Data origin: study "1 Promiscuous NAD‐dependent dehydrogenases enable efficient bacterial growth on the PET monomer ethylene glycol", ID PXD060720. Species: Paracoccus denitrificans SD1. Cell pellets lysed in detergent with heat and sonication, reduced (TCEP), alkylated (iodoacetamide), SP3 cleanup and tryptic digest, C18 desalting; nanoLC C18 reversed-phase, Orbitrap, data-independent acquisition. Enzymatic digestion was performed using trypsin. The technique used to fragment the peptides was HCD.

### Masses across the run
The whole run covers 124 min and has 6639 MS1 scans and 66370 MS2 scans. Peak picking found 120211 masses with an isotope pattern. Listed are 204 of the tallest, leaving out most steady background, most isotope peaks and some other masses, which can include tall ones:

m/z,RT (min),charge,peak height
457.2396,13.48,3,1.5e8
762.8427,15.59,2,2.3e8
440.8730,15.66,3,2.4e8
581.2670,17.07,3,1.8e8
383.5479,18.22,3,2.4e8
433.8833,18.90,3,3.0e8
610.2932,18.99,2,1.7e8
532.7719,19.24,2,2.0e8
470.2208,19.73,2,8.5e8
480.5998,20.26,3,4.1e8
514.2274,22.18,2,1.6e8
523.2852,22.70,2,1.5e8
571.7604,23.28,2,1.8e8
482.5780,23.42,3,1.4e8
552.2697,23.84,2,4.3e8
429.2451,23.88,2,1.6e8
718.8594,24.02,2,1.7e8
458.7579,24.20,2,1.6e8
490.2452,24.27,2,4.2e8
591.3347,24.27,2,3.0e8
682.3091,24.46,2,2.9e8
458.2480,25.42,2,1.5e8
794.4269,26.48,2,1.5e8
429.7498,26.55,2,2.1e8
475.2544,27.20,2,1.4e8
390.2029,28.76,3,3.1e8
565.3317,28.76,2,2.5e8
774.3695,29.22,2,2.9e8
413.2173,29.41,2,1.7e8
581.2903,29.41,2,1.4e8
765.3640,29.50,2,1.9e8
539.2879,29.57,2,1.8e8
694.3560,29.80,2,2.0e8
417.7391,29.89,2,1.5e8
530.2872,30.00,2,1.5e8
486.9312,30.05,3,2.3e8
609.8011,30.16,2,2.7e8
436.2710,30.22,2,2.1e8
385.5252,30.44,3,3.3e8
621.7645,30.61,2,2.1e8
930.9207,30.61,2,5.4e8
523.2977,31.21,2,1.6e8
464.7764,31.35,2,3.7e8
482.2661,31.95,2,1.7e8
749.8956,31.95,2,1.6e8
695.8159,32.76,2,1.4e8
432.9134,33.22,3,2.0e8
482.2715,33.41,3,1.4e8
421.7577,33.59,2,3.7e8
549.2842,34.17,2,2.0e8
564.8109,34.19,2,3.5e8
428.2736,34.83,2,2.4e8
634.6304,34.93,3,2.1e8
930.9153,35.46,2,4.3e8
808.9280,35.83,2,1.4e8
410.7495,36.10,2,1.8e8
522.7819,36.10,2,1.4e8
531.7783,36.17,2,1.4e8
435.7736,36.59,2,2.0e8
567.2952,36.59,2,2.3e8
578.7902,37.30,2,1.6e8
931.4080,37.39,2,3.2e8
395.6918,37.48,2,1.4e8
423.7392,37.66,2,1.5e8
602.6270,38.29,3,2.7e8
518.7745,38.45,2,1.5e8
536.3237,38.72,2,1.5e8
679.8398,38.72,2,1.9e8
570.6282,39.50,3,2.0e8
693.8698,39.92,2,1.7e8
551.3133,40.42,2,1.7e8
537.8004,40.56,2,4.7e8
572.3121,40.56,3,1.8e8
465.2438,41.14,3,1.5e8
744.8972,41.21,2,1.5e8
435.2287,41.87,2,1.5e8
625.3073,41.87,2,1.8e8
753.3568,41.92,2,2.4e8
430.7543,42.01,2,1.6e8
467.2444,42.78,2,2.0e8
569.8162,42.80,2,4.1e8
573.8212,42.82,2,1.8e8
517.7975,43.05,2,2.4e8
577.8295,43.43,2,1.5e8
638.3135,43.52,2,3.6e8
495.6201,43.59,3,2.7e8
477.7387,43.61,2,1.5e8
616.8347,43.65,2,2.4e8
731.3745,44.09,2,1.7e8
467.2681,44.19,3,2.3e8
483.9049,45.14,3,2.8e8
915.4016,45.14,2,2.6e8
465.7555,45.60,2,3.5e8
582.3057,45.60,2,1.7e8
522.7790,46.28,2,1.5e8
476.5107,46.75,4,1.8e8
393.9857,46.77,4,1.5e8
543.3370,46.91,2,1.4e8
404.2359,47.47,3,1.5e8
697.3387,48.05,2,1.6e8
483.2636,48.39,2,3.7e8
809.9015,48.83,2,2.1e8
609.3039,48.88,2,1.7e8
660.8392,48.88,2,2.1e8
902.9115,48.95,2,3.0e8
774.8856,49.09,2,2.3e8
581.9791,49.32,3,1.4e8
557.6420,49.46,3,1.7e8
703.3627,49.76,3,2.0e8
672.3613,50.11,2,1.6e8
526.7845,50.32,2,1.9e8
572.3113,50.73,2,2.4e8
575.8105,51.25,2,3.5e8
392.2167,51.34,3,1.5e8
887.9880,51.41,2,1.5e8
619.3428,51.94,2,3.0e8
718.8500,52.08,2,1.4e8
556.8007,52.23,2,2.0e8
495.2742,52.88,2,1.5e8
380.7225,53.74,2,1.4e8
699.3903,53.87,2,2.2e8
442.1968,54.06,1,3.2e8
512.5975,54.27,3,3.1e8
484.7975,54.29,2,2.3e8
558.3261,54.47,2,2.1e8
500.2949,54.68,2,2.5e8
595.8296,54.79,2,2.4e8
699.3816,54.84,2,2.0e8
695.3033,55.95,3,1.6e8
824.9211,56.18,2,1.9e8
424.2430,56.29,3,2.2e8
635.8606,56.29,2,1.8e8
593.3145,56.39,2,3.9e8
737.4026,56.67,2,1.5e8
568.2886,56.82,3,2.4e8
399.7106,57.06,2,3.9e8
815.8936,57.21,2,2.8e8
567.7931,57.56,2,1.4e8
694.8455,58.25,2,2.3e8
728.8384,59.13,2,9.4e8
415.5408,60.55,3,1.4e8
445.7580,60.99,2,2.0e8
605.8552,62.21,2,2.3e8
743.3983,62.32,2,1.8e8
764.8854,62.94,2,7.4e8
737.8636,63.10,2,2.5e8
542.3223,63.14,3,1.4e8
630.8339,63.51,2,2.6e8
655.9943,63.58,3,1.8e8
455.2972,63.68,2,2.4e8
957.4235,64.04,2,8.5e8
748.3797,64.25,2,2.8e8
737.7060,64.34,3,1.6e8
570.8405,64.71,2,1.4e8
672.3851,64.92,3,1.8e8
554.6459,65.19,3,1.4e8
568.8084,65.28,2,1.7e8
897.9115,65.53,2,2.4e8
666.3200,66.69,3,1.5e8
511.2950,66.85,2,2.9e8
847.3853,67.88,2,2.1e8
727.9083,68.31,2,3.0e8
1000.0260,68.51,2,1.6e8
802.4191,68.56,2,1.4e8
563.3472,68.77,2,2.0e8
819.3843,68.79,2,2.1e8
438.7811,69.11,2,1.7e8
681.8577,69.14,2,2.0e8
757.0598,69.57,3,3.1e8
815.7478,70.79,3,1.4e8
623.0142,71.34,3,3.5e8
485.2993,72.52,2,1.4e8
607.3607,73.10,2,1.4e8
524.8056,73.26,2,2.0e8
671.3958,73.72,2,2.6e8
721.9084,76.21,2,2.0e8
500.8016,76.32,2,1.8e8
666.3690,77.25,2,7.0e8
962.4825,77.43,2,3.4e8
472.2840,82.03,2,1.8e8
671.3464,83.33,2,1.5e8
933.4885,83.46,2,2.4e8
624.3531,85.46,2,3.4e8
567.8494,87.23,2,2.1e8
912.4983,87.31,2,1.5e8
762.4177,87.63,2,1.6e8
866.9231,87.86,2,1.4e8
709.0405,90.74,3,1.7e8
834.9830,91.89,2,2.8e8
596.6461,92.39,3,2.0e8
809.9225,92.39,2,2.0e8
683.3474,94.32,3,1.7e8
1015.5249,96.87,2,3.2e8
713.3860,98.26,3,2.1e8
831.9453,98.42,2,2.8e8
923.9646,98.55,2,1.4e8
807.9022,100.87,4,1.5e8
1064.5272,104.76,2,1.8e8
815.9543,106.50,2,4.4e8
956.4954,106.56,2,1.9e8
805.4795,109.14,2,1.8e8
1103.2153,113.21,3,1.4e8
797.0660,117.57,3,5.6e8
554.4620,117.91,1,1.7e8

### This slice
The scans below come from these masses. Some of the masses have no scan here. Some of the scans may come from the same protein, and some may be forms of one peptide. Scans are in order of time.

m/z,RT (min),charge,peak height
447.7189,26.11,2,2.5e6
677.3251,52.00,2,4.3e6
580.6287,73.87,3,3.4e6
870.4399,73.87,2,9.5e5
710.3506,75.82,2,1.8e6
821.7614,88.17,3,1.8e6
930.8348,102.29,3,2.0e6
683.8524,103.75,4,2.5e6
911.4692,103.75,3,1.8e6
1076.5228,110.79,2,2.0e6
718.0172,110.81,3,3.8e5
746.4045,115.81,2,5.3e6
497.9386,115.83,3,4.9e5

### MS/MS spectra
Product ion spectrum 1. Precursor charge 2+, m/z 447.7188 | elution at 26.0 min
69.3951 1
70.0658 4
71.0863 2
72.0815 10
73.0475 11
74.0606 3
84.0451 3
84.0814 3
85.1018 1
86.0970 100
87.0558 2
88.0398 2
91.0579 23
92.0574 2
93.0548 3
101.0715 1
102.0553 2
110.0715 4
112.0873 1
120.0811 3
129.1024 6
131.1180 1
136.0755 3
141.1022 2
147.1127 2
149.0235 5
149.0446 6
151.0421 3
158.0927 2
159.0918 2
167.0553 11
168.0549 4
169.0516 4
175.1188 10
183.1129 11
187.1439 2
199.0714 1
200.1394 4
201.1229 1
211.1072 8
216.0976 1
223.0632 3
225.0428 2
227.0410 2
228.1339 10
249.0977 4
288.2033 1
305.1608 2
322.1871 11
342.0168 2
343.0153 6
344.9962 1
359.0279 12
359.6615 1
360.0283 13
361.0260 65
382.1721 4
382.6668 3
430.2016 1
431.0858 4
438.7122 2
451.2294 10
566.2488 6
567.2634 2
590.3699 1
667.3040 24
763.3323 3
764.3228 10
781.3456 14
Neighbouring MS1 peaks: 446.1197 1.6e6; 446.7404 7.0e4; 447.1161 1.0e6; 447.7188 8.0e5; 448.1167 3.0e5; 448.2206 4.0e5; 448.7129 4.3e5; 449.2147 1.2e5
Peak labels: 74.0606 imm. T, 84.0451 imm. E-H2O, 86.0970 imm. L/I, 87.0558 imm. N, 88.0398 imm. D, 102.0553 imm. E, 112.0873 imm. R-NH3, 120.0811 imm. F, 158.0927 y1-NH3, 175.1188 y1, 200.1394 a2, 211.1072 b2-NH3, 216.0976 internal NT, 228.1339 b2, 305.1608 y2-NH3, 322.1871 y2, 382.1721 y6-H2O(2+), 382.6668 y6-NH3(2+), 438.7122 p-H2O(2+), 451.2294 y3, 667.3040 y5, 763.3323 y6-H2O, 764.3228 y6-NH3, 781.3456 y6
Candidate peptides: {"LNTDEFR": "99%"}
From: Patatin (Pden_0721, A1AZY9)

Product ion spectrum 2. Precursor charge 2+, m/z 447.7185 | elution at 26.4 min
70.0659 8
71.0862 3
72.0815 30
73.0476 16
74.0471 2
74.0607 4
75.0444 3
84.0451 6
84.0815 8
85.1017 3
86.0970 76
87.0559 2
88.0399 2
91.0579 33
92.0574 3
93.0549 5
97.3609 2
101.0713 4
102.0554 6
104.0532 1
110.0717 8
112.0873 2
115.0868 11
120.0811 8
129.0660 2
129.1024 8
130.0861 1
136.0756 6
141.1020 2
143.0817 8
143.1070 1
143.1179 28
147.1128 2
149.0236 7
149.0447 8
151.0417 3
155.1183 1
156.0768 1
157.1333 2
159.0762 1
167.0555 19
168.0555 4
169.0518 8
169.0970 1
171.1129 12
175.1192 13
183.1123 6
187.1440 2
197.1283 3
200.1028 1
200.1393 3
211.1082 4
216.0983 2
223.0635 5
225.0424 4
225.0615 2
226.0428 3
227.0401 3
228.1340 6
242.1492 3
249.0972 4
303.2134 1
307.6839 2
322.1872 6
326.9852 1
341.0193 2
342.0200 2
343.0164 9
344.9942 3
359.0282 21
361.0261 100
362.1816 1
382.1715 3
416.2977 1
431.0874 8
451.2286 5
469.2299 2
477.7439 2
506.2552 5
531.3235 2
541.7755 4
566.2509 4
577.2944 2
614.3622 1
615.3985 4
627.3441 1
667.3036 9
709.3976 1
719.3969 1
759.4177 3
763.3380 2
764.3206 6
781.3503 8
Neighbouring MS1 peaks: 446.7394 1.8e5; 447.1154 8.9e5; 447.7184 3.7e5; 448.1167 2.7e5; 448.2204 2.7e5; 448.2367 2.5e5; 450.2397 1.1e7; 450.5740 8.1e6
Same precursor as scan 1 and at about the same time. Recurring here: that scan's b2, y1, y2, y3, y5 and y6.
Peak labels: 74.0607 imm. T, 84.0451 imm. E-H2O, 86.0970 imm. L/I, 87.0559 imm. N, 88.0399 imm. D, 102.0554 imm. E, 112.0873 imm. R-NH3, 120.0811 imm. F, 175.1192 y1, 200.1393 a2, 211.1082 b2-NH3, 228.1340 b2, 322.1872 y2, 382.1715 y6-H2O(2+), 451.2286 y3, 566.2509 y4, 667.3036 y5, 763.3380 y6-H2O, 764.3206 y6-NH3, 781.3503 y6
Candidate peptides: {"LNTDEFR": "99%"}
From: Patatin (Pden_0721, A1AZY9)

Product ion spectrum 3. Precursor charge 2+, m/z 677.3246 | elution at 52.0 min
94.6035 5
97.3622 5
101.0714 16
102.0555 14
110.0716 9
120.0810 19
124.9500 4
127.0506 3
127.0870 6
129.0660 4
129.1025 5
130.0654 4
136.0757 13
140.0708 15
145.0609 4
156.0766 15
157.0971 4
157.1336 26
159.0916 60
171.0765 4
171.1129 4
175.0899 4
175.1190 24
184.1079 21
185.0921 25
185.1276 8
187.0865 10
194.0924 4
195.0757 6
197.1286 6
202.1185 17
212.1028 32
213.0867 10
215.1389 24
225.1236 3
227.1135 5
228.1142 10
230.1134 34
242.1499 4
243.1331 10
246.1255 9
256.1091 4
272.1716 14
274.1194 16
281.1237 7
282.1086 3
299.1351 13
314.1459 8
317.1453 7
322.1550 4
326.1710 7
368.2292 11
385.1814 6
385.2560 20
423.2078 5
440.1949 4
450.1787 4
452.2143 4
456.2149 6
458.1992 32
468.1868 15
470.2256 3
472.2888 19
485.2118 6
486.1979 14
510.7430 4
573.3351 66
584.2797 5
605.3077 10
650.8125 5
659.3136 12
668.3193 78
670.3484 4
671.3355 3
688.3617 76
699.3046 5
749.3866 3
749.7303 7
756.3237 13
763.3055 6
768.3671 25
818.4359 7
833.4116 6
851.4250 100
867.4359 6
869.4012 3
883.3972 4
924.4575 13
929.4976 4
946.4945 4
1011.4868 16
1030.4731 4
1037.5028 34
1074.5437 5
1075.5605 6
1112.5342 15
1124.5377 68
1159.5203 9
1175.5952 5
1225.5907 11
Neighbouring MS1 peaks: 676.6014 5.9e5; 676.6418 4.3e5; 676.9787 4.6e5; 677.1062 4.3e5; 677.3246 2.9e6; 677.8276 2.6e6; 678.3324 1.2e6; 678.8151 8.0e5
Peak labels: 101.0714 a1, 136.0757 imm. Y, 157.0971 internal SP-CO, 159.0916 imm. W, 175.1190 y1, 185.0921 internal SP, 202.1185 a2, 212.1028 b2-H2O, 213.0867 b2-NH3, 230.1134 b2, 246.1255 internal SW-CO, 256.1091 internal SW-H2O, 274.1194 internal SW, 299.1351 b3-H2O, 317.1453 b3, 368.2292 y3-NH3, 385.2560 y3, 472.2888 y4, 485.2118 b4-H2O, 486.1979 b4-NH3, 510.7430 y8-NH3(2+), 573.3351 y5, 668.3193 p-H2O(2+), 670.3484 y6-H2O, 671.3355 y6-NH3, 688.3617 y6, 763.3055 b6-H2O, 833.4116 y7-H2O, 851.4250 y7, 1037.5028 y8, 1124.5377 y9, 1225.5907 y10
Candidate peptides: {"QTSWYDTSPLR": "99%"}
From: Patatin (Pden_0721, A1AZY9)
Probably mixed in: ELTSGVYFGEPR/2 at m/z 677.83, with 243.1331 b2, 272.1716 y2, 605.3077 y5, 768.3671 y6, 867.4359 y7, 924.4575 y8, 1011.4868 y9, 1112.5342 y10

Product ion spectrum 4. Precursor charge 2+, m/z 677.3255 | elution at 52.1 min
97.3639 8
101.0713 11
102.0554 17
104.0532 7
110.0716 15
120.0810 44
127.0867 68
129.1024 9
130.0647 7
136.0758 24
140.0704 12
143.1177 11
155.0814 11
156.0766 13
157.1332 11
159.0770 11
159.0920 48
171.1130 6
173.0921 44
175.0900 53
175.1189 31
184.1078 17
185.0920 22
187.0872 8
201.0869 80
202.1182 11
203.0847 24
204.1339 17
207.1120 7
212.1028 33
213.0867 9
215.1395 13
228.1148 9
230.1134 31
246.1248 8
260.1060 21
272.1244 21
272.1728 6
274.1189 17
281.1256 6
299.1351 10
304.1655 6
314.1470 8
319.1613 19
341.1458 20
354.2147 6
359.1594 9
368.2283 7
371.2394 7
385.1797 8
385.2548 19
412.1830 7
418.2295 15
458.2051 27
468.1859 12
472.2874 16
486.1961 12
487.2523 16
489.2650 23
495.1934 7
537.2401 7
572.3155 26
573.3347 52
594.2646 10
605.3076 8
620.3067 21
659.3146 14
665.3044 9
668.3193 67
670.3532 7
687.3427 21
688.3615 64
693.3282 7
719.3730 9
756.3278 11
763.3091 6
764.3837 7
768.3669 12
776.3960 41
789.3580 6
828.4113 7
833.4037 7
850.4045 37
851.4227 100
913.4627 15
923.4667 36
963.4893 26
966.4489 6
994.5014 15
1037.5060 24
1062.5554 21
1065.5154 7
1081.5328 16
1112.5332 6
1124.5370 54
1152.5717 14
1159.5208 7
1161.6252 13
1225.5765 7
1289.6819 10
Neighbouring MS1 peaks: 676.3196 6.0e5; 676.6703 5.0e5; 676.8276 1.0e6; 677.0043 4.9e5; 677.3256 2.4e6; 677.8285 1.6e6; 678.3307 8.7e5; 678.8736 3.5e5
Same precursor as scan 3 and at about the same time. Recurring here: that scan's y3, y4, y5, y6, y7, y8, y9 and y10.
Peak labels: 101.0713 a1, 136.0758 imm. Y, 159.0920 imm. W, 175.1189 y1, 202.1182 a2, 212.1028 b2-H2O, 213.0867 b2-NH3, 230.1134 b2, 299.1351 b3-H2O, 368.2283 y3-NH3, 385.2548 y3, 472.2874 y4, 486.1961 b4-NH3, 573.3347 y5, 668.3193 p-H2O(2+), 670.3532 y6-H2O, 688.3615 y6, 763.3091 b6-H2O, 851.4227 y7, 1037.5060 y8, 1124.5370 y9, 1225.5765 y10
Candidate peptides: {"QTSWYDTSPLR": "99%"}
From: Patatin (Pden_0721, A1AZY9)
Probably mixed in: AMGIGDGHQVVIYDNSPVR/3 at m/z 676.67, with 203.0847 b2, 260.1060 b3, 371.2394 y3, 572.3155 y5, 687.3427 y6, 850.4045 y7, 963.4893 y8, 966.4489 b10, 1062.5554 y9, 1065.5154 b11, 1161.6252 y10, 1289.6819 y11

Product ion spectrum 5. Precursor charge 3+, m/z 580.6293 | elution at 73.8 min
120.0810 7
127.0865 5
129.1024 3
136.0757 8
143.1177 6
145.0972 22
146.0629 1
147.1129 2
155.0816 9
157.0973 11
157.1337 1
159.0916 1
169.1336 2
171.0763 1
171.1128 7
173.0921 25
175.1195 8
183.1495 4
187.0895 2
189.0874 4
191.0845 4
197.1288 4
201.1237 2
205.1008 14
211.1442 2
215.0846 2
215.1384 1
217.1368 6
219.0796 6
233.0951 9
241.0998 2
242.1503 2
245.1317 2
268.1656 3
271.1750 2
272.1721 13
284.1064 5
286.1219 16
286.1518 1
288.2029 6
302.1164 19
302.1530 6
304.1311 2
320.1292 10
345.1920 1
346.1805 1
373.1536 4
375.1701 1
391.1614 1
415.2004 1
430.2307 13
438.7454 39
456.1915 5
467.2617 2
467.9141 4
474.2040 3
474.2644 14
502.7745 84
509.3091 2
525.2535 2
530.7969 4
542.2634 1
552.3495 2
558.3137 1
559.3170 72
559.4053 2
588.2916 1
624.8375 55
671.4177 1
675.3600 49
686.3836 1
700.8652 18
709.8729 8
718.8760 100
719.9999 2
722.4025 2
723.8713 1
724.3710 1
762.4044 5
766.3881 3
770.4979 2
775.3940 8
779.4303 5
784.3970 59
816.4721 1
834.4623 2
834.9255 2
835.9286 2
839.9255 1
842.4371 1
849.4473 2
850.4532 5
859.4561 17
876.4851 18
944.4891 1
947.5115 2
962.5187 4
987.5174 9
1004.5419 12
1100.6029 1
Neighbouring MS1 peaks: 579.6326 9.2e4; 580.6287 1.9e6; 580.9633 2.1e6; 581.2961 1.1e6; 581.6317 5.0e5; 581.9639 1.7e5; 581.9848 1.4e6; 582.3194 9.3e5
Peak labels: 120.0810 imm. F, 143.1177 internal LG-CO, 145.0972 a2, 155.0816 b2-H2O, 171.0763 internal ST-H2O, 171.1128 internal LG, 173.0921 b2, 175.1195 y1, 189.0874 internal ST, 191.0845 internal MS-CO, 205.1008 internal TM-CO, 215.0846 internal TM-H2O, 217.1368 internal ML-CO, 219.0796 internal MS, 233.0951 internal TM, 242.1503 internal LGA, 245.1317 internal ML, 272.1721 y2, 286.1219 b3-H2O, 302.1164 internal TMS-H2O, 302.1530 internal MLG, 304.1311 b3, 320.1292 internal TMS, 346.1805 internal TML, 373.1536 b4-H2O, 391.1614 b4, 430.2307 y7-NH3(2+), 438.7454 y7(2+), 474.2040 b5-H2O, 474.2644 y8(2+), 502.7745 y9(2+), 558.3137 y4-NH3, 559.3170 y10(2+), 624.8375 y11(2+), 675.3600 y12(2+), 709.8729 y13-H2O(2+), 718.8760 y13(2+), 722.4025 y5, 762.4044 y6-NH3, 775.3940 y14-H2O(2+), 779.4303 y6, 784.3970 y14(2+), 834.9255 y15(2+), 859.4561 y7-NH3, 876.4851 y7, 947.5115 y8, 987.5174 y9-NH3, 1004.5419 y9, 1100.6029 y10-NH3
Candidate peptides: {"ATMSTMLGAPGFFRPR": "99%"}
From: Patatin (Pden_0721, A1AZY9)

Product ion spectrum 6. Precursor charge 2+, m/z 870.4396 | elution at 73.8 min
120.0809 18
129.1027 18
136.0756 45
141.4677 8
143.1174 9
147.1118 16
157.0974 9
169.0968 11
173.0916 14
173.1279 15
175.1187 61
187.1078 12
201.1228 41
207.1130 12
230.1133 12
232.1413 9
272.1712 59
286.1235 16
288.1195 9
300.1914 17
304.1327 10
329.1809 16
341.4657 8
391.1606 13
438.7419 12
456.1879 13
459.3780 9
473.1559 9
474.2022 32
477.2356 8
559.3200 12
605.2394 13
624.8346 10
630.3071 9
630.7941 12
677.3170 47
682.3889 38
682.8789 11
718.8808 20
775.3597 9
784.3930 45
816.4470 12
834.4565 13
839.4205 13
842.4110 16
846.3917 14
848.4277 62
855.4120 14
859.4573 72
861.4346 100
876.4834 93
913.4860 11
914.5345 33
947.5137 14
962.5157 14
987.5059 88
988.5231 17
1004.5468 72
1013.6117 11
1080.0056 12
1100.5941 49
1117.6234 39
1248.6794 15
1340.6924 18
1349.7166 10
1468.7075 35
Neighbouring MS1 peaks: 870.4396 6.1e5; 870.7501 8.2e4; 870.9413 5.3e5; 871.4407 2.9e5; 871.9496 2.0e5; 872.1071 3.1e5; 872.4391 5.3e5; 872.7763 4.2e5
The same neutral mass as scan 5, at another charge and at about the same time. Shared peaks include that scan's y2, y7, y8, y9, y10(2+), y11(2+), y13(2+) and y14(2+).
Peak labels: 120.0809 imm. F, 169.0968 internal AP, 173.0916 b2, 175.1187 y1, 272.1712 y2, 286.1235 b3-H2O, 304.1327 b3, 391.1606 b4, 474.2022 b5-H2O, 559.3200 y10(2+), 605.2394 b6-H2O, 624.8346 y11(2+), 718.8808 y13(2+), 775.3597 b8-H2O, 784.3930 y14(2+), 846.3917 b9-H2O, 859.4573 y7-NH3, 861.4346 p-H2O(2+), 876.4834 y7, 947.5137 y8, 987.5059 y9-NH3, 1004.5468 y9, 1100.5941 y10-NH3, 1117.6234 y10, 1248.6794 y11, 1349.7166 y12, 1468.7075 b14
Candidate peptides: {"ATMSTMLGAPGFFRPR": "99%"}
From: Patatin (Pden_0721, A1AZY9)

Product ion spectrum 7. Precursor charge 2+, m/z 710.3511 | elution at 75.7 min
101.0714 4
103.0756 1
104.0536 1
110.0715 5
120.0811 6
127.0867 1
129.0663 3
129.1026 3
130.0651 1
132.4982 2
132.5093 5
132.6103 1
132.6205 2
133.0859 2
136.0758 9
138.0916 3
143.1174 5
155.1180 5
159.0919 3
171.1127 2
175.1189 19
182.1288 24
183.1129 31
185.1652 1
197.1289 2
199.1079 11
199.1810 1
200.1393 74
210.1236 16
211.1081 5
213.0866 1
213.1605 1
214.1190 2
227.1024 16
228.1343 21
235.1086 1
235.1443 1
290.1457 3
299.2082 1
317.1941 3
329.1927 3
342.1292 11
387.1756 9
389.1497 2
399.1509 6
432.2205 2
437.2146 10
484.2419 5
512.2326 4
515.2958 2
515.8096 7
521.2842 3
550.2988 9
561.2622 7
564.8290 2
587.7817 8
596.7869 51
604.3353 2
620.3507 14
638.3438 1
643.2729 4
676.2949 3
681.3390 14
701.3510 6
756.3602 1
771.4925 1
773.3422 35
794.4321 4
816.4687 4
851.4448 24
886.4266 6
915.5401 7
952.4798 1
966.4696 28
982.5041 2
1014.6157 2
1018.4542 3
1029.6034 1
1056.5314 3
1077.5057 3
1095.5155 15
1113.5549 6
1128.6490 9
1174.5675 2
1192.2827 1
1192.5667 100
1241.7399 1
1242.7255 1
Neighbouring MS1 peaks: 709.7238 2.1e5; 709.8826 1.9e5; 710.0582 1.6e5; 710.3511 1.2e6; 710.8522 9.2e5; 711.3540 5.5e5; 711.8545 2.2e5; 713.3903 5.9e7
Peak labels: 101.0714 a1, 104.0536 imm. M, 120.0811 imm. F, 143.1174 internal GL-CO, 171.1127 internal GL, 175.1189 y1, 197.1289 internal VP, 199.1079 internal PE-CO, 200.1393 a2, 210.1236 b2-H2O, 211.1081 b2-NH3, 227.1024 internal PE, 228.1343 b2, 290.1457 y2, 342.1292 internal PED, 399.1509 internal PEDG, 437.2146 y3, 512.2326 internal PEDGL, 550.2988 y4, 587.7817 y10-H2O(2+), 596.7869 y10(2+), 643.2729 internal PEDGLM, 681.3390 y5, 701.3510 p-H2O(2+), 851.4448 y7, 966.4696 y8, 1077.5057 y9-H2O, 1095.5155 y9, 1192.5667 y10
Candidate peptides: {"QVPEDGLMIFDR": "99%"}
From: Patatin (Pden_0721, A1AZY9)

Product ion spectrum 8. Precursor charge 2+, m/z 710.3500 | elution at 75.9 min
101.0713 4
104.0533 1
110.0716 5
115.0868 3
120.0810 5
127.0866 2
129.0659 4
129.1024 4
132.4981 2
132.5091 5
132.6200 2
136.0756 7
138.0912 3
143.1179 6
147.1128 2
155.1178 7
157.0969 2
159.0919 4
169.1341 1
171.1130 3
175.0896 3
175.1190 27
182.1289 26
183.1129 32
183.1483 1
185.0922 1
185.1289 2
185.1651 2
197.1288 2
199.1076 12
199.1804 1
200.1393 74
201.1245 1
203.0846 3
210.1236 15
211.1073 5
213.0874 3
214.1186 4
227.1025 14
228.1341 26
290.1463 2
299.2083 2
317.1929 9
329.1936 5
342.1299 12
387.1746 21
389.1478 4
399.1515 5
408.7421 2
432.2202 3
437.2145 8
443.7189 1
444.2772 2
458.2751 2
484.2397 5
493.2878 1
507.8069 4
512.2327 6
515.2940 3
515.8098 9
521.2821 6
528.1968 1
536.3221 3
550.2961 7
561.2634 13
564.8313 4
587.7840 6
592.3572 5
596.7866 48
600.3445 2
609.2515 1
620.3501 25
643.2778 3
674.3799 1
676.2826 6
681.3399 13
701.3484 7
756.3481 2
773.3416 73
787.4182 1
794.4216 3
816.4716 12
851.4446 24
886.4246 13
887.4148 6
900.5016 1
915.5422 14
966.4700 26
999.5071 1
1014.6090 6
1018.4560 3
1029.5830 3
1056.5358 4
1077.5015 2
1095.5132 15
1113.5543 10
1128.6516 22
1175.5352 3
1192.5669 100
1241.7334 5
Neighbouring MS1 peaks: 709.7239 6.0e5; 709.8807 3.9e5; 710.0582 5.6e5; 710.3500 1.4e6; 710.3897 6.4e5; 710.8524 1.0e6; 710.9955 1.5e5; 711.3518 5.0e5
Same precursor as scan 7 and at about the same time. The peaks in common include that scan's y3, y4, y5, y7, y8, y9, y10 and y10(2+).
Peak labels: 101.0713 a1, 104.0533 imm. M, 120.0810 imm. F, 143.1179 internal GL-CO, 169.1341 internal VP-CO, 171.1130 internal GL, 175.1190 y1, 197.1288 internal VP, 199.1076 internal PE-CO, 200.1393 a2, 210.1236 b2-H2O, 211.1073 b2-NH3, 227.1025 internal PE, 228.1341 b2, 290.1463 y2, 342.1299 internal PED, 399.1515 internal PEDG, 437.2145 y3, 512.2327 internal PEDGL, 550.2961 y4, 587.7840 y10-H2O(2+), 596.7866 y10(2+), 609.2515 b6-NH3, 643.2778 internal PEDGLM, 681.3399 y5, 701.3484 p-H2O(2+), 794.4216 y6, 851.4446 y7, 966.4700 y8, 1077.5015 y9-H2O, 1095.5132 y9, 1175.5352 y10-NH3, 1192.5669 y10
Candidate peptides: {"QVPEDGLMIFDR": "99%"}
From: Patatin (Pden_0721, A1AZY9)

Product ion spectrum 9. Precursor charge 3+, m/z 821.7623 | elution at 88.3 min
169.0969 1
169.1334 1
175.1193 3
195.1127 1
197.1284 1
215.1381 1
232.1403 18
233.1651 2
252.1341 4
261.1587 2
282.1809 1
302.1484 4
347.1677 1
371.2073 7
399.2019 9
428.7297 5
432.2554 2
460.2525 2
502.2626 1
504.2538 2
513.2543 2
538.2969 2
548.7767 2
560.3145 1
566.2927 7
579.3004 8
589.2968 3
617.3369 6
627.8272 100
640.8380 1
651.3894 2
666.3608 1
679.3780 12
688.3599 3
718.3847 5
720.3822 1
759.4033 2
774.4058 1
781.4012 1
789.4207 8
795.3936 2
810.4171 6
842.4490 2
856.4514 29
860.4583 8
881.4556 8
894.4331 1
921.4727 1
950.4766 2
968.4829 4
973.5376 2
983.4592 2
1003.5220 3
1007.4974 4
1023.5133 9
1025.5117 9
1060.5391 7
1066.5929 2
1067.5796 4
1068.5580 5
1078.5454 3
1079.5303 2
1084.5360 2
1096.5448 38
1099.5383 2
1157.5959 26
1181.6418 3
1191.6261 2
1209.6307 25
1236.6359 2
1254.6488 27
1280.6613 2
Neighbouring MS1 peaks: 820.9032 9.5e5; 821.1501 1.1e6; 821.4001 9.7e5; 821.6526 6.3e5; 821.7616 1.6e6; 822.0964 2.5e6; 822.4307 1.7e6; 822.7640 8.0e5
Peak labels: 169.0969 internal PA, 175.1193 y1, 195.1127 internal PP, 197.1284 b2-H2O, 215.1381 b2, 232.1403 y2, 252.1341 internal PPG, 282.1809 internal ALP, 302.1484 internal PGF, 347.1677 y3, 399.2019 internal PPGF, 428.7297 y8(2+), 460.2525 y4, 502.2626 y9(2+), 504.2538 b10-H2O(2+), 513.2543 b10(2+), 538.2969 a5, 548.7767 b11(2+), 566.2927 b5, 579.3004 y11(2+), 589.2968 y5, 627.8272 y12(2+), 679.3780 b6, 688.3599 y6, 759.4033 y7, 810.4171 b7, 856.4514 y8, 881.4556 b8, 950.4766 b9-H2O, 968.4829 b9, 1003.5220 y9, 1007.4974 b10-H2O, 1025.5117 b10, 1060.5391 y10, 1096.5448 b11, 1157.5959 y11, 1181.6418 a12, 1191.6261 b12-H2O, 1209.6307 b12, 1236.6359 y12-H2O, 1254.6488 y12
Candidate peptides: {"ITVDHIMASGALPPGFPAVEIDGR": "99%"}
From: Patatin (Pden_0721, A1AZY9)

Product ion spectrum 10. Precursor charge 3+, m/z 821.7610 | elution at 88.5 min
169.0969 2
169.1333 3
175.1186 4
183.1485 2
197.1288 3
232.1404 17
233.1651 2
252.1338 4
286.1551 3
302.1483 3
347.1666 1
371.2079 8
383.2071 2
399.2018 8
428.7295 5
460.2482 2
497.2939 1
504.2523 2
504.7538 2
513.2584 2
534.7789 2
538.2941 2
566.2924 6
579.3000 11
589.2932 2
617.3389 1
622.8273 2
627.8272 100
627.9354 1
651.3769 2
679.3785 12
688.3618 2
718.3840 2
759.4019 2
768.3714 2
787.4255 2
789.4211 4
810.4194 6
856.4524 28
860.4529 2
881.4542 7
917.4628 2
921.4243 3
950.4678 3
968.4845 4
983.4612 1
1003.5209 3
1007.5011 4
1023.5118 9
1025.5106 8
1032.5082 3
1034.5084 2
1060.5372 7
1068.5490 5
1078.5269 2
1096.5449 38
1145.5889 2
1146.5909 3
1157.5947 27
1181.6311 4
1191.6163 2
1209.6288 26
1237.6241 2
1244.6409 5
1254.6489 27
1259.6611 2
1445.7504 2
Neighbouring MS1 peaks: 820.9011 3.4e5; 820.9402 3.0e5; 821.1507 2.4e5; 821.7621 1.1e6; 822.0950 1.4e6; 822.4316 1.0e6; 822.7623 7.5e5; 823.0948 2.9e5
Same precursor as scan 9 and at about the same time. The peaks in common include that scan's y8, y8(2+), y9, y10, y11, y11(2+), y12 and y12(2+).
Peak labels: 169.0969 internal PA, 175.1186 y1, 197.1288 b2-H2O, 232.1404 y2, 252.1338 internal PPG, 302.1483 internal PGF, 347.1666 y3, 399.2018 internal PPGF, 428.7295 y8(2+), 460.2482 y4, 504.2523 b10-H2O(2+), 504.7538 b10-H2O(2+) M+1, 513.2584 b10(2+), 538.2941 a5, 566.2924 b5, 579.3000 y11(2+), 589.2932 y5, 627.8272 y12(2+), 679.3785 b6, 688.3618 y6, 759.4019 y7, 810.4194 b7, 856.4524 y8, 881.4542 b8, 950.4678 b9-H2O, 968.4845 b9, 1003.5209 y9, 1007.5011 b10-H2O, 1025.5106 b10, 1060.5372 y10, 1068.5490 a11, 1078.5269 b11-H2O, 1096.5449 b11, 1157.5947 y11, 1181.6311 a12, 1191.6163 b12-H2O, 1209.6288 b12, 1237.6241 y12-NH3, 1254.6489 y12
Candidate peptides: {"ITVDHIMASGALPPGFPAVEIDGR": "99%"}
From: Patatin (Pden_0721, A1AZY9)

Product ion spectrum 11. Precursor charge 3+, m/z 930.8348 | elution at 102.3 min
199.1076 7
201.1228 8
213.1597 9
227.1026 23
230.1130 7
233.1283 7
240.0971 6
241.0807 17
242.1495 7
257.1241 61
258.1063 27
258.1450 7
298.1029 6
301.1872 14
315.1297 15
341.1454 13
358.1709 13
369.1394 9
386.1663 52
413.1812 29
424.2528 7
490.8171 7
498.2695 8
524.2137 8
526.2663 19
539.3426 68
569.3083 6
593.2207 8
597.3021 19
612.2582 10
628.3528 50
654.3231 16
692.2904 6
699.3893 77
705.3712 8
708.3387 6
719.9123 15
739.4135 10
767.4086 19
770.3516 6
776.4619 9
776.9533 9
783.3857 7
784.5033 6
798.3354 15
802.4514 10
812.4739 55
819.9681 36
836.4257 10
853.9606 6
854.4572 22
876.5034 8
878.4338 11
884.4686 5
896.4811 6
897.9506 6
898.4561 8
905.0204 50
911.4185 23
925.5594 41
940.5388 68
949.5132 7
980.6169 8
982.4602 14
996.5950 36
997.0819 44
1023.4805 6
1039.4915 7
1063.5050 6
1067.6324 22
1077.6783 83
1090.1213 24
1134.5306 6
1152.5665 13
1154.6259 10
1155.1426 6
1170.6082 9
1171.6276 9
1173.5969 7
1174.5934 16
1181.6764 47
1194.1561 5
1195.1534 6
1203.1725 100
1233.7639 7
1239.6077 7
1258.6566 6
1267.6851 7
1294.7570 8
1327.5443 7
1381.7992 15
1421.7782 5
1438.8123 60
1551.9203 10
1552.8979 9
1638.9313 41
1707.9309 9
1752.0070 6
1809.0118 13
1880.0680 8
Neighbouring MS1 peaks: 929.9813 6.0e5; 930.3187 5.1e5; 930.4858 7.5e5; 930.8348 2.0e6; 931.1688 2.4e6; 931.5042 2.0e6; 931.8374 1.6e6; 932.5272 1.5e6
Peak labels: 199.1076 internal EP-CO, 201.1228 internal IS, 227.1026 internal EP, 230.1130 internal QE-CO, 240.0971 b3-NH3, 242.1495 internal LAG, 257.1241 b3, 258.1063 internal QE, 258.1450 internal GIS, 301.1872 y3, 315.1297 internal GQE, 358.1709 a4, 369.1394 b4-NH3, 386.1663 b4, 413.1812 internal PEW, 526.2663 internal PEWL, 597.3021 internal PEWLA, 612.2582 b6, 628.3528 y6, 654.3231 internal PEWLAG, 699.3893 y7, 719.9123 y15(2+), 770.3516 a7, 798.3354 b7, 812.4739 y8, 819.9681 y17(2+), 876.5034 y18(2+), 905.0204 y19(2+), 911.4185 b8, 925.5594 y9, 940.5388 y20(2+), 982.4602 b9, 996.5950 y10, 997.0819 y21(2+), 1039.4915 b10, 1067.6324 y11, 1090.1213 y22(2+), 1152.5665 b11, 1181.6764 y12, 1194.1561 y24-H2O(2+), 1203.1725 y24(2+), 1239.6077 b12, 1267.6851 y25(2+), 1294.7570 y13, 1381.7992 y14, 1421.7782 y15-NH3, 1438.8123 y15, 1638.9313 y17, 1752.0070 y18, 1880.0680 y20
Candidate peptides: {"AGQEPEWLAGISIGSINAALIAGNRPGK": "99%"}
From: Patatin (Pden_0721, A1AZY9)

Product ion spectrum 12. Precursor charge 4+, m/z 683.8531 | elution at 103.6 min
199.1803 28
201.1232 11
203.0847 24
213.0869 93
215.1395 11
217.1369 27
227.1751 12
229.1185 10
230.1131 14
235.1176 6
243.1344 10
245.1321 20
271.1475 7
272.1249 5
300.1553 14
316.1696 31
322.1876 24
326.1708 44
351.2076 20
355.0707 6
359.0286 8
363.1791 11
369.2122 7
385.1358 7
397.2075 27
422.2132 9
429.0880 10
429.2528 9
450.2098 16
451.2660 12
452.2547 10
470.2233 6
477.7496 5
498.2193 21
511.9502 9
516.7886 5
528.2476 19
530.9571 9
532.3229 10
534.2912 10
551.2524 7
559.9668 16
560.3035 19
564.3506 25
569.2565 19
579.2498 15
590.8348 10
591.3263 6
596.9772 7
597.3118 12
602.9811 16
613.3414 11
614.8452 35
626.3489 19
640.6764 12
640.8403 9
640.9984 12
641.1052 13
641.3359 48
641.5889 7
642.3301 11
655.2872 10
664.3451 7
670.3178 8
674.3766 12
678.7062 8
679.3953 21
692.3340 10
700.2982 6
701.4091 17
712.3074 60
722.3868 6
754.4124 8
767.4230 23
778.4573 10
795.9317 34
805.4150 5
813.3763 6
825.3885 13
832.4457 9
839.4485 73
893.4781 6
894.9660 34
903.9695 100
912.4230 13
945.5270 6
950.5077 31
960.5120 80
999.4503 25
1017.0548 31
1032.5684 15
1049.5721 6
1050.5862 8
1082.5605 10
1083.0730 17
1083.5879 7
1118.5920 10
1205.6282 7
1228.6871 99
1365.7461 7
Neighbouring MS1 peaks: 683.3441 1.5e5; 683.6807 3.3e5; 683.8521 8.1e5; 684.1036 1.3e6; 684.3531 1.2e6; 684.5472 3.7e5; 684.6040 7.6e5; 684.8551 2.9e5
Peak labels: 199.1803 internal LI-CO, 201.1232 internal SL, 203.0847 internal AM, 213.0869 internal DP, 215.1395 internal IE-CO, 217.1369 internal ML-CO, 227.1751 internal LI, 229.1185 internal DL, 243.1344 internal IE, 245.1321 internal ML, 300.1553 internal DLA, 316.1696 internal LAM, 326.1708 internal PDL, 351.2076 y5(2+), 363.1791 internal GPAH, 385.1358 b4, 397.2075 internal PDLA, 429.2528 internal LAML, 451.2660 y3, 470.2233 a5, 498.2193 b5, 511.9502 y13(3+), 516.7886 y8(2+), 528.2476 internal PDLAM, 530.9571 y14(3+), 559.9668 y15(3+), 560.3035 y15(3+) M+1, 564.3506 y4, 569.2565 b6, 602.9811 y16(3+), 614.8452 y10(2+), 640.6764 y17(3+), 640.8403 y23(4+), 641.3359 internal PDLAML, 674.3766 y11-H2O(2+), 700.2982 b7, 701.4091 y5, 767.4230 y13(2+), 795.9317 y14(2+), 813.3763 b8, 832.4457 y6, 839.4485 y15(2+), 894.9660 y16-H2O(2+), 903.9695 y16(2+), 945.5270 y7, 960.5120 y17(2+), 1017.0548 y18(2+), 1032.5684 y8, 1228.6871 y10, 1365.7461 y11
Candidate peptides: {"GDPDLAMLIESGPAHPVSLMHLIYR": "99%"}
From: Patatin (Pden_0721, A1AZY9)
Probably mixed in: HPALLFVDGVSSIGSMDFR/3 at m/z 683.35, with 235.1176 b2, 322.1876 y2, 532.3229 b5, 655.2872 y5, 679.3953 b6, 712.3074 y6, 778.4573 b7, 825.3885 y7, 912.4230 y8, 950.5077 b9, 999.4503 y9, 1049.5721 b10

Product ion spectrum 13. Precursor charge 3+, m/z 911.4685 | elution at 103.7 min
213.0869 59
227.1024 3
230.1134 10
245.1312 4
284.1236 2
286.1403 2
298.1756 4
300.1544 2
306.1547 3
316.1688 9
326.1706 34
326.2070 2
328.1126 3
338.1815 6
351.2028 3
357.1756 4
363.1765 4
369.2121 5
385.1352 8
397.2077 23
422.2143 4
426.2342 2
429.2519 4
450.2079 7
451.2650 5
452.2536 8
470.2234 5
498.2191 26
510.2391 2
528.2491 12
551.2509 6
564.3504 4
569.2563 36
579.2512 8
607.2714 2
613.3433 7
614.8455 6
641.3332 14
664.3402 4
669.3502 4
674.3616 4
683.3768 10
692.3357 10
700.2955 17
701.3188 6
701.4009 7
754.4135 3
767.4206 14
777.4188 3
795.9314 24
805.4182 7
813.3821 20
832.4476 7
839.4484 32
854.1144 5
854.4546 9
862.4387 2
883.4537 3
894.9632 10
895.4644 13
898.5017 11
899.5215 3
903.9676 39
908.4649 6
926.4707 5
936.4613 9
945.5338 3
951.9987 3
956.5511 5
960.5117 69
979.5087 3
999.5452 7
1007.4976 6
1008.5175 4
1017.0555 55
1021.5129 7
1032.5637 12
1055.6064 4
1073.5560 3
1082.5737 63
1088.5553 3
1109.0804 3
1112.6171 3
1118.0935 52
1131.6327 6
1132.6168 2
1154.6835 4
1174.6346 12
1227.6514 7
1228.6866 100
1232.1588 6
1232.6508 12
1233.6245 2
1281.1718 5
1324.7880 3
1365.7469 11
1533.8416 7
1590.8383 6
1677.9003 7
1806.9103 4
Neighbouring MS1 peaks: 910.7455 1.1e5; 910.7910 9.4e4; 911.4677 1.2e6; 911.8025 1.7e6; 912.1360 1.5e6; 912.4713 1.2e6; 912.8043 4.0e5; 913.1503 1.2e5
The same neutral mass as scan 12, in a different charge state and at about the same time. Shared peaks include scan 12's y10(2+), y11, y13(2+), y14(2+), y15(2+), y16(2+), y17(2+) and y18(2+).
Peak labels: 213.0869 internal DP, 245.1312 internal ML, 300.1544 internal DLA, 306.1547 internal PAH, 316.1688 internal LAM, 326.1706 internal PDL, 328.1126 internal DPD, 338.1815 y2, 363.1765 internal GPAH, 385.1352 b4, 397.2077 internal PDLA, 429.2519 internal LAML, 451.2650 y3, 470.2234 a5, 498.2191 b5, 528.2491 internal PDLAM, 551.2509 b6-H2O, 564.3504 y4, 569.2563 b6, 614.8455 y10(2+), 641.3332 internal PDLAML, 683.3768 y11(2+), 700.2955 b7, 701.4009 y5, 767.4206 y13(2+), 795.9314 y14(2+), 813.3821 b8, 832.4476 y6, 839.4484 y15(2+), 854.1144 y23(3+), 854.4546 y23(3+) M+1, 894.9632 y16-H2O(2+), 895.4644 y16-NH3(2+), 903.9676 y16(2+), 926.4707 b9, 945.5338 y7, 951.9987 y17-NH3(2+), 960.5117 y17(2+), 1007.4976 b20-H2O(2+), 1017.0555 y18(2+), 1032.5637 y8, 1082.5737 y19(2+), 1109.0804 y20-H2O(2+), 1118.0935 y20(2+), 1131.6327 y9, 1174.6346 y21(2+), 1228.6866 y10, 1232.1588 y22(2+), 1232.6508 y22(2+) M+1, 1365.7469 y11, 1533.8416 y13, 1677.9003 y15
Candidate peptides: {"GDPDLAMLIESGPAHPVSLMHLIYR": "99%"}
From: Patatin (Pden_0721, A1AZY9)

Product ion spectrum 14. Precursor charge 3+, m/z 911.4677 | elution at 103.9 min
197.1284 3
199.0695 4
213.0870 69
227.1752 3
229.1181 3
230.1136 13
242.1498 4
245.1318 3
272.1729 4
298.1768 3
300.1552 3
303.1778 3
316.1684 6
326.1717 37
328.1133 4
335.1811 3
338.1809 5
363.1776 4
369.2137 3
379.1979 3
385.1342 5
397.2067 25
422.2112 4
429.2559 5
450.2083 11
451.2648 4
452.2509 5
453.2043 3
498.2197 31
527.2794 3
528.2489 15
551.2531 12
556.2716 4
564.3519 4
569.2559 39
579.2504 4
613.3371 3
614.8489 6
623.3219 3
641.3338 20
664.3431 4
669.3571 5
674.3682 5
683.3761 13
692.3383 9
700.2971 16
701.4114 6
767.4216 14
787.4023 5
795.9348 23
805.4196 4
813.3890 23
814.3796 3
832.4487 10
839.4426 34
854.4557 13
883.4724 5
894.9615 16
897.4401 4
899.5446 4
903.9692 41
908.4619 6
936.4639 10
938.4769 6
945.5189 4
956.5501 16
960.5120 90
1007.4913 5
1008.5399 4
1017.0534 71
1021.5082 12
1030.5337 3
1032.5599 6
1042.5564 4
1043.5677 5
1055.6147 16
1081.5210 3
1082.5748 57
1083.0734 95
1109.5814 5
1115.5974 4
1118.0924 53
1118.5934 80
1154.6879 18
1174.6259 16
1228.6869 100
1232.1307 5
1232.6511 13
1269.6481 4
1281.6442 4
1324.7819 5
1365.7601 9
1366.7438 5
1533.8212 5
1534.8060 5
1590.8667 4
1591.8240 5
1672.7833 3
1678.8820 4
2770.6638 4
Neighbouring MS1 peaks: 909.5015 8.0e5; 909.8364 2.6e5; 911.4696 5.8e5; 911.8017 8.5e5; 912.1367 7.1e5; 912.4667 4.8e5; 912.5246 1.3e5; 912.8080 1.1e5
The same neutral mass as scan 12, at another charge and at about the same time. Shared peaks include that scan's y10(2+), y11, y13(2+), y14(2+), y15(2+), y16(2+), y17(2+) and y18(2+).
Peak labels: 197.1284 internal PV, 213.0870 internal DP, 227.1752 internal LI, 229.1181 internal DL, 245.1318 internal ML, 300.1552 internal DLA, 316.1684 internal LAM, 326.1717 internal PDL, 328.1133 internal DPD, 338.1809 y2, 363.1776 internal GPAH, 385.1342 b4, 397.2067 internal PDLA, 429.2559 internal LAML, 451.2648 y3, 498.2197 b5, 528.2489 internal PDLAM, 551.2531 b6-H2O, 564.3519 y4, 569.2559 b6, 614.8489 y10(2+), 641.3338 internal PDLAML, 674.3682 y11-H2O(2+), 683.3761 y11(2+), 700.2971 b7, 701.4114 y5, 767.4216 y13(2+), 795.9348 y14(2+), 813.3890 b8, 832.4487 y6, 839.4426 y15(2+), 894.9615 y16-H2O(2+), 903.9692 y16(2+), 908.4619 b9-H2O, 945.5189 y7, 960.5120 y17(2+), 1007.4913 b20-H2O(2+), 1008.5399 y18-NH3(2+), 1017.0534 y18(2+), 1032.5599 y8, 1082.5748 y19(2+), 1083.0734 y19(2+) M+1, 1109.5814 y20-NH3(2+), 1118.0924 y20(2+), 1118.5934 y20(2+) M+1, 1174.6259 y21(2+), 1228.6869 y10, 1232.1307 y22(2+), 1365.7601 y11, 1533.8212 y13, 1590.8667 y14
Candidate peptides: {"GDPDLAMLIESGPAHPVSLMHLIYR": "99%"}
From: Patatin (Pden_0721, A1AZY9)

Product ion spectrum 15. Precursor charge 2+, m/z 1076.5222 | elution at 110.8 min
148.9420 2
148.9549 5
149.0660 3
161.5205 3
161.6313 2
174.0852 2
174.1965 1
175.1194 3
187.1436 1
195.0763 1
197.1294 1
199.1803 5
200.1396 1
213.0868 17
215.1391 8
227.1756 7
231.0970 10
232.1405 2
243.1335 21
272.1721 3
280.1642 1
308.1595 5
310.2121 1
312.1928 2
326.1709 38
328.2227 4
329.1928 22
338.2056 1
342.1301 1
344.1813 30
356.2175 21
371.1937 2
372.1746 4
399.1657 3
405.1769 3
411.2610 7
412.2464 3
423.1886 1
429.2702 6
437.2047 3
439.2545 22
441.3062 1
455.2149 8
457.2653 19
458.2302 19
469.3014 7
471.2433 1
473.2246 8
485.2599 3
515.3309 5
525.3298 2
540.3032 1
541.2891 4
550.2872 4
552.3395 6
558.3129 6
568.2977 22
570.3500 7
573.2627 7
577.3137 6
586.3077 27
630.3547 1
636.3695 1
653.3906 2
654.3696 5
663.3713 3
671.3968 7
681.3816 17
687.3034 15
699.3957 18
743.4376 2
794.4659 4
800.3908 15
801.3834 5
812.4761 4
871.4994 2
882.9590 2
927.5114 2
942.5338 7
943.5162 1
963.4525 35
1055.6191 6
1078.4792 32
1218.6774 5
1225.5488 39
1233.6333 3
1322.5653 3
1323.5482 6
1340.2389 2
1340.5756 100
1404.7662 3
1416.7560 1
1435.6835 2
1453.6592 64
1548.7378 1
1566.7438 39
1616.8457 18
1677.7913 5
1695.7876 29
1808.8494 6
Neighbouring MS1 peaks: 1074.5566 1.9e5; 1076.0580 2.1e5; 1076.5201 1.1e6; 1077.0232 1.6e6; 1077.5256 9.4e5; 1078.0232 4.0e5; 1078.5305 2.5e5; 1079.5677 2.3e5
Peak labels: 175.1194 y1, 187.1436 internal TL-CO, 197.1294 internal TL-H2O, 199.1803 internal LL-CO, 213.0868 b2-H2O, 215.1391 internal TL, 227.1756 internal LL, 231.0970 b2, 243.1335 internal LE, 272.1721 y2, 310.2121 internal TLL-H2O, 326.1709 b3-H2O, 328.2227 internal TLL, 329.1928 y3, 338.2056 internal LLE-H2O, 344.1813 b3, 356.2175 internal LLE, 429.2702 a4, 439.2545 b4-H2O, 457.2653 b4, 469.3014 internal LLEL, 471.2433 internal ELID, 558.3129 a5, 568.2977 b5-H2O, 573.2627 y5, 586.3077 b5, 671.3968 a6, 681.3816 b6-H2O, 687.3034 y6, 699.3957 b6, 794.4659 b7-H2O, 800.3908 y7, 812.4761 b7, 927.5114 b8, 963.4525 y8, 1078.4792 y9, 1225.5488 y10, 1322.5653 y11-H2O, 1323.5482 y11-NH3, 1340.5756 y11, 1453.6592 y12, 1548.7378 y13-H2O, 1566.7438 y13, 1677.7913 b14-NH3, 1695.7876 y14
Candidate peptides: {"ETLLELIDFDYLNDEGPR": "99%"}
From: Patatin (Pden_0721, A1AZY9)

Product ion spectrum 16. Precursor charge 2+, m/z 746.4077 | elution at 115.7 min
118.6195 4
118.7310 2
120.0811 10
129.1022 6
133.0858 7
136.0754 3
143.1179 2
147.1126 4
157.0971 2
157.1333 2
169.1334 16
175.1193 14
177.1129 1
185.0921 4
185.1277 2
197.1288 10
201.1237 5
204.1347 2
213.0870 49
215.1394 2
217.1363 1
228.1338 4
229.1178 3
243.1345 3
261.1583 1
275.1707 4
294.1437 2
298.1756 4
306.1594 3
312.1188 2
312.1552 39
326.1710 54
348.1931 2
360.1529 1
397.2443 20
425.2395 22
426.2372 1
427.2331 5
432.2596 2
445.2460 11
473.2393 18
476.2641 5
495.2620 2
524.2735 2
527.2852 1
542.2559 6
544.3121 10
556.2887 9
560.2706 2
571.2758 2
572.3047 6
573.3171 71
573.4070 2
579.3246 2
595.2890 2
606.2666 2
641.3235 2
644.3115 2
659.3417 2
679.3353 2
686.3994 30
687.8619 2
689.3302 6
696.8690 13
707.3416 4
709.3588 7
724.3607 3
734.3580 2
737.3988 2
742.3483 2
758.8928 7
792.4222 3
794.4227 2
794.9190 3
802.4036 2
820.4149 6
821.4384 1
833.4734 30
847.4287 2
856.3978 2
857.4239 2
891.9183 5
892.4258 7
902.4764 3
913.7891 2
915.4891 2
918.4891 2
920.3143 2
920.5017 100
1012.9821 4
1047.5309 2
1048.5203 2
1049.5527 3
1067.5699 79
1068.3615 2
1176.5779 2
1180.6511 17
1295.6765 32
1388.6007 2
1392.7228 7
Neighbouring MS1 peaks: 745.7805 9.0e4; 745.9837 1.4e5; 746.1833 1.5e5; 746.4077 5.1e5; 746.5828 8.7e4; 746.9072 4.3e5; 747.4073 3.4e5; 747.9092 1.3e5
Peak labels: 120.0811 imm. F, 169.1334 a2, 175.1193 y1, 185.0921 internal PD-CO, 197.1288 b2, 201.1237 internal DL-CO, 213.0870 internal PD, 229.1178 internal DL, 261.1583 internal LF, 294.1437 b3-H2O, 306.1594 y2, 312.1552 b3, 326.1710 internal PDL, 348.1931 internal LFS, 397.2443 a4, 425.2395 b4, 445.2460 internal SFLP, 473.2393 internal PDLF, 476.2641 y4, 495.2620 internal LFSF, 544.3121 a5, 556.2887 y5-NH3, 560.2706 internal PDLFS, 572.3047 b5, 573.3171 y5, 641.3235 b6-H2O, 659.3417 b6, 686.3994 y6, 687.8619 y12-H2O(2+), 696.8690 y12(2+), 707.3416 internal PDLFSF, 737.3988 p-H2O(2+), 833.4734 y7, 920.5017 y8, 1049.5527 y9-H2O, 1067.5699 y9, 1180.6511 y10, 1295.6765 y11, 1392.7228 y12
Candidate peptides: {"VPDLFSFLPGLMR": "99%"}
From: Patatin (Pden_0721, A1AZY9)

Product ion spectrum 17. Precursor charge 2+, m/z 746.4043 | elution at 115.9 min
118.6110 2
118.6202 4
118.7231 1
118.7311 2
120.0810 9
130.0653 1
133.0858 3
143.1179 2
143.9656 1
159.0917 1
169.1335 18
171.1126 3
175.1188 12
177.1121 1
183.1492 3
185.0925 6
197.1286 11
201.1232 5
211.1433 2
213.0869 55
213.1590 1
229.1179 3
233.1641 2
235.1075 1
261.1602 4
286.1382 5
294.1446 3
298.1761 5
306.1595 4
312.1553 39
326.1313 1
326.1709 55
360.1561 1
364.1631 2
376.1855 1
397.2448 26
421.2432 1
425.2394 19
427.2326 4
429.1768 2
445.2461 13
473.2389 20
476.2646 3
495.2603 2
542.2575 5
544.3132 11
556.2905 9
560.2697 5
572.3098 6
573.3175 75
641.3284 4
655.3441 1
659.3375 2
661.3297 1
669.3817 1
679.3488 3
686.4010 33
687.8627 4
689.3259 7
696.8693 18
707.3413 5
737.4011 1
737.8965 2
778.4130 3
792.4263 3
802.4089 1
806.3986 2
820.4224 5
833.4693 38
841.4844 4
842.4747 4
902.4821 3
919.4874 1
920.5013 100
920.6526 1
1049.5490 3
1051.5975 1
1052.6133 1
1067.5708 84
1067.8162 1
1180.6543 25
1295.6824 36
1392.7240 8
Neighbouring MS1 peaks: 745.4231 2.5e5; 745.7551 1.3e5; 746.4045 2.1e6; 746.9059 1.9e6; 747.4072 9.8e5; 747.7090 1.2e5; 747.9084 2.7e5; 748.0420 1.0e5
Same precursor as scan 16 and at about the same time. Recurring here: scan 16's y6, y7, y8, y9, y10, y11, y12 and y12(2+).
Peak labels: 120.0810 imm. F, 143.1179 internal GL-CO, 169.1335 a2, 171.1126 internal GL, 175.1188 y1, 183.1492 internal LP-CO, 185.0925 internal PD-CO, 197.1286 b2, 201.1232 internal DL-CO, 211.1433 internal LP, 213.0869 internal PD, 229.1179 internal DL, 233.1641 internal LF-CO, 235.1075 internal FS, 261.1602 internal LF, 294.1446 b3-H2O, 306.1595 y2, 312.1553 b3, 326.1709 internal PDL, 376.1855 internal DLF, 397.2448 a4, 425.2394 b4, 445.2461 internal SFLP, 473.2389 internal PDLF, 476.2646 y4, 495.2603 internal LFSF, 544.3132 a5, 556.2905 y5-NH3, 560.2697 internal PDLFS, 572.3098 b5, 573.3175 y5, 641.3284 b6-H2O, 659.3375 b6, 686.4010 y6, 687.8627 y12-H2O(2+), 696.8693 y12(2+), 707.3413 internal PDLFSF, 737.4011 p-H2O(2+), 737.8965 p-NH3(2+), 833.4693 y7, 919.4874 b8, 920.5013 y8, 1067.5708 y9, 1180.6543 y10, 1295.6824 y11, 1392.7240 y12
Candidate peptides: {"VPDLFSFLPGLMR": "99%"}
From: Patatin (Pden_0721, A1AZY9)

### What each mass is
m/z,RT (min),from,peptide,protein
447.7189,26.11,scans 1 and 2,LNTDEFR,Patatin (A1AZY9)
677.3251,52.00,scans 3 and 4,QTSWYDTSPLR,Patatin (A1AZY9)
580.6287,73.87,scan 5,ATMSTMLGAPGFFRPR,Patatin (A1AZY9)
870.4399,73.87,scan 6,ATMSTMLGAPGFFRPR,Patatin (A1AZY9)
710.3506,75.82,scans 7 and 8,QVPEDGLMIFDR,Patatin (A1AZY9)
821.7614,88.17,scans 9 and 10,ITVDHIMASGALPPGFPAVEIDGR,Patatin (A1AZY9)
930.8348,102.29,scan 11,AGQEPEWLAGISIGSINAALIAGNRPGK,Patatin (A1AZY9)
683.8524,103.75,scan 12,GDPDLAMLIESGPAHPVSLMHLIYR,Patatin (A1AZY9)
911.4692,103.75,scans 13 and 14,GDPDLAMLIESGPAHPVSLMHLIYR,Patatin (A1AZY9)
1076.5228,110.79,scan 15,ETLLELIDFDYLNDEGPR,Patatin (A1AZY9)
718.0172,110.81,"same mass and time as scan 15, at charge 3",ETLLELIDFDYLNDEGPR,Patatin (A1AZY9)
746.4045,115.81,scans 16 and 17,VPDLFSFLPGLMR,Patatin (A1AZY9)
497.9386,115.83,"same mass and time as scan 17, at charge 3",VPDLFSFLPGLMR,Patatin (A1AZY9)

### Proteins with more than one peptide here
- Scans 1, 2, 3, 4, 5, 6, 7, 8, 9, 10, 11, 12, 13, 14, 15, 16 and 17: 9 peptides of Patatin (Pden_0721, A1AZY9). These scans cover residues 36-63, 104-161, 184-207, 268-274, 296-320 and 362-373 of its 384 residues.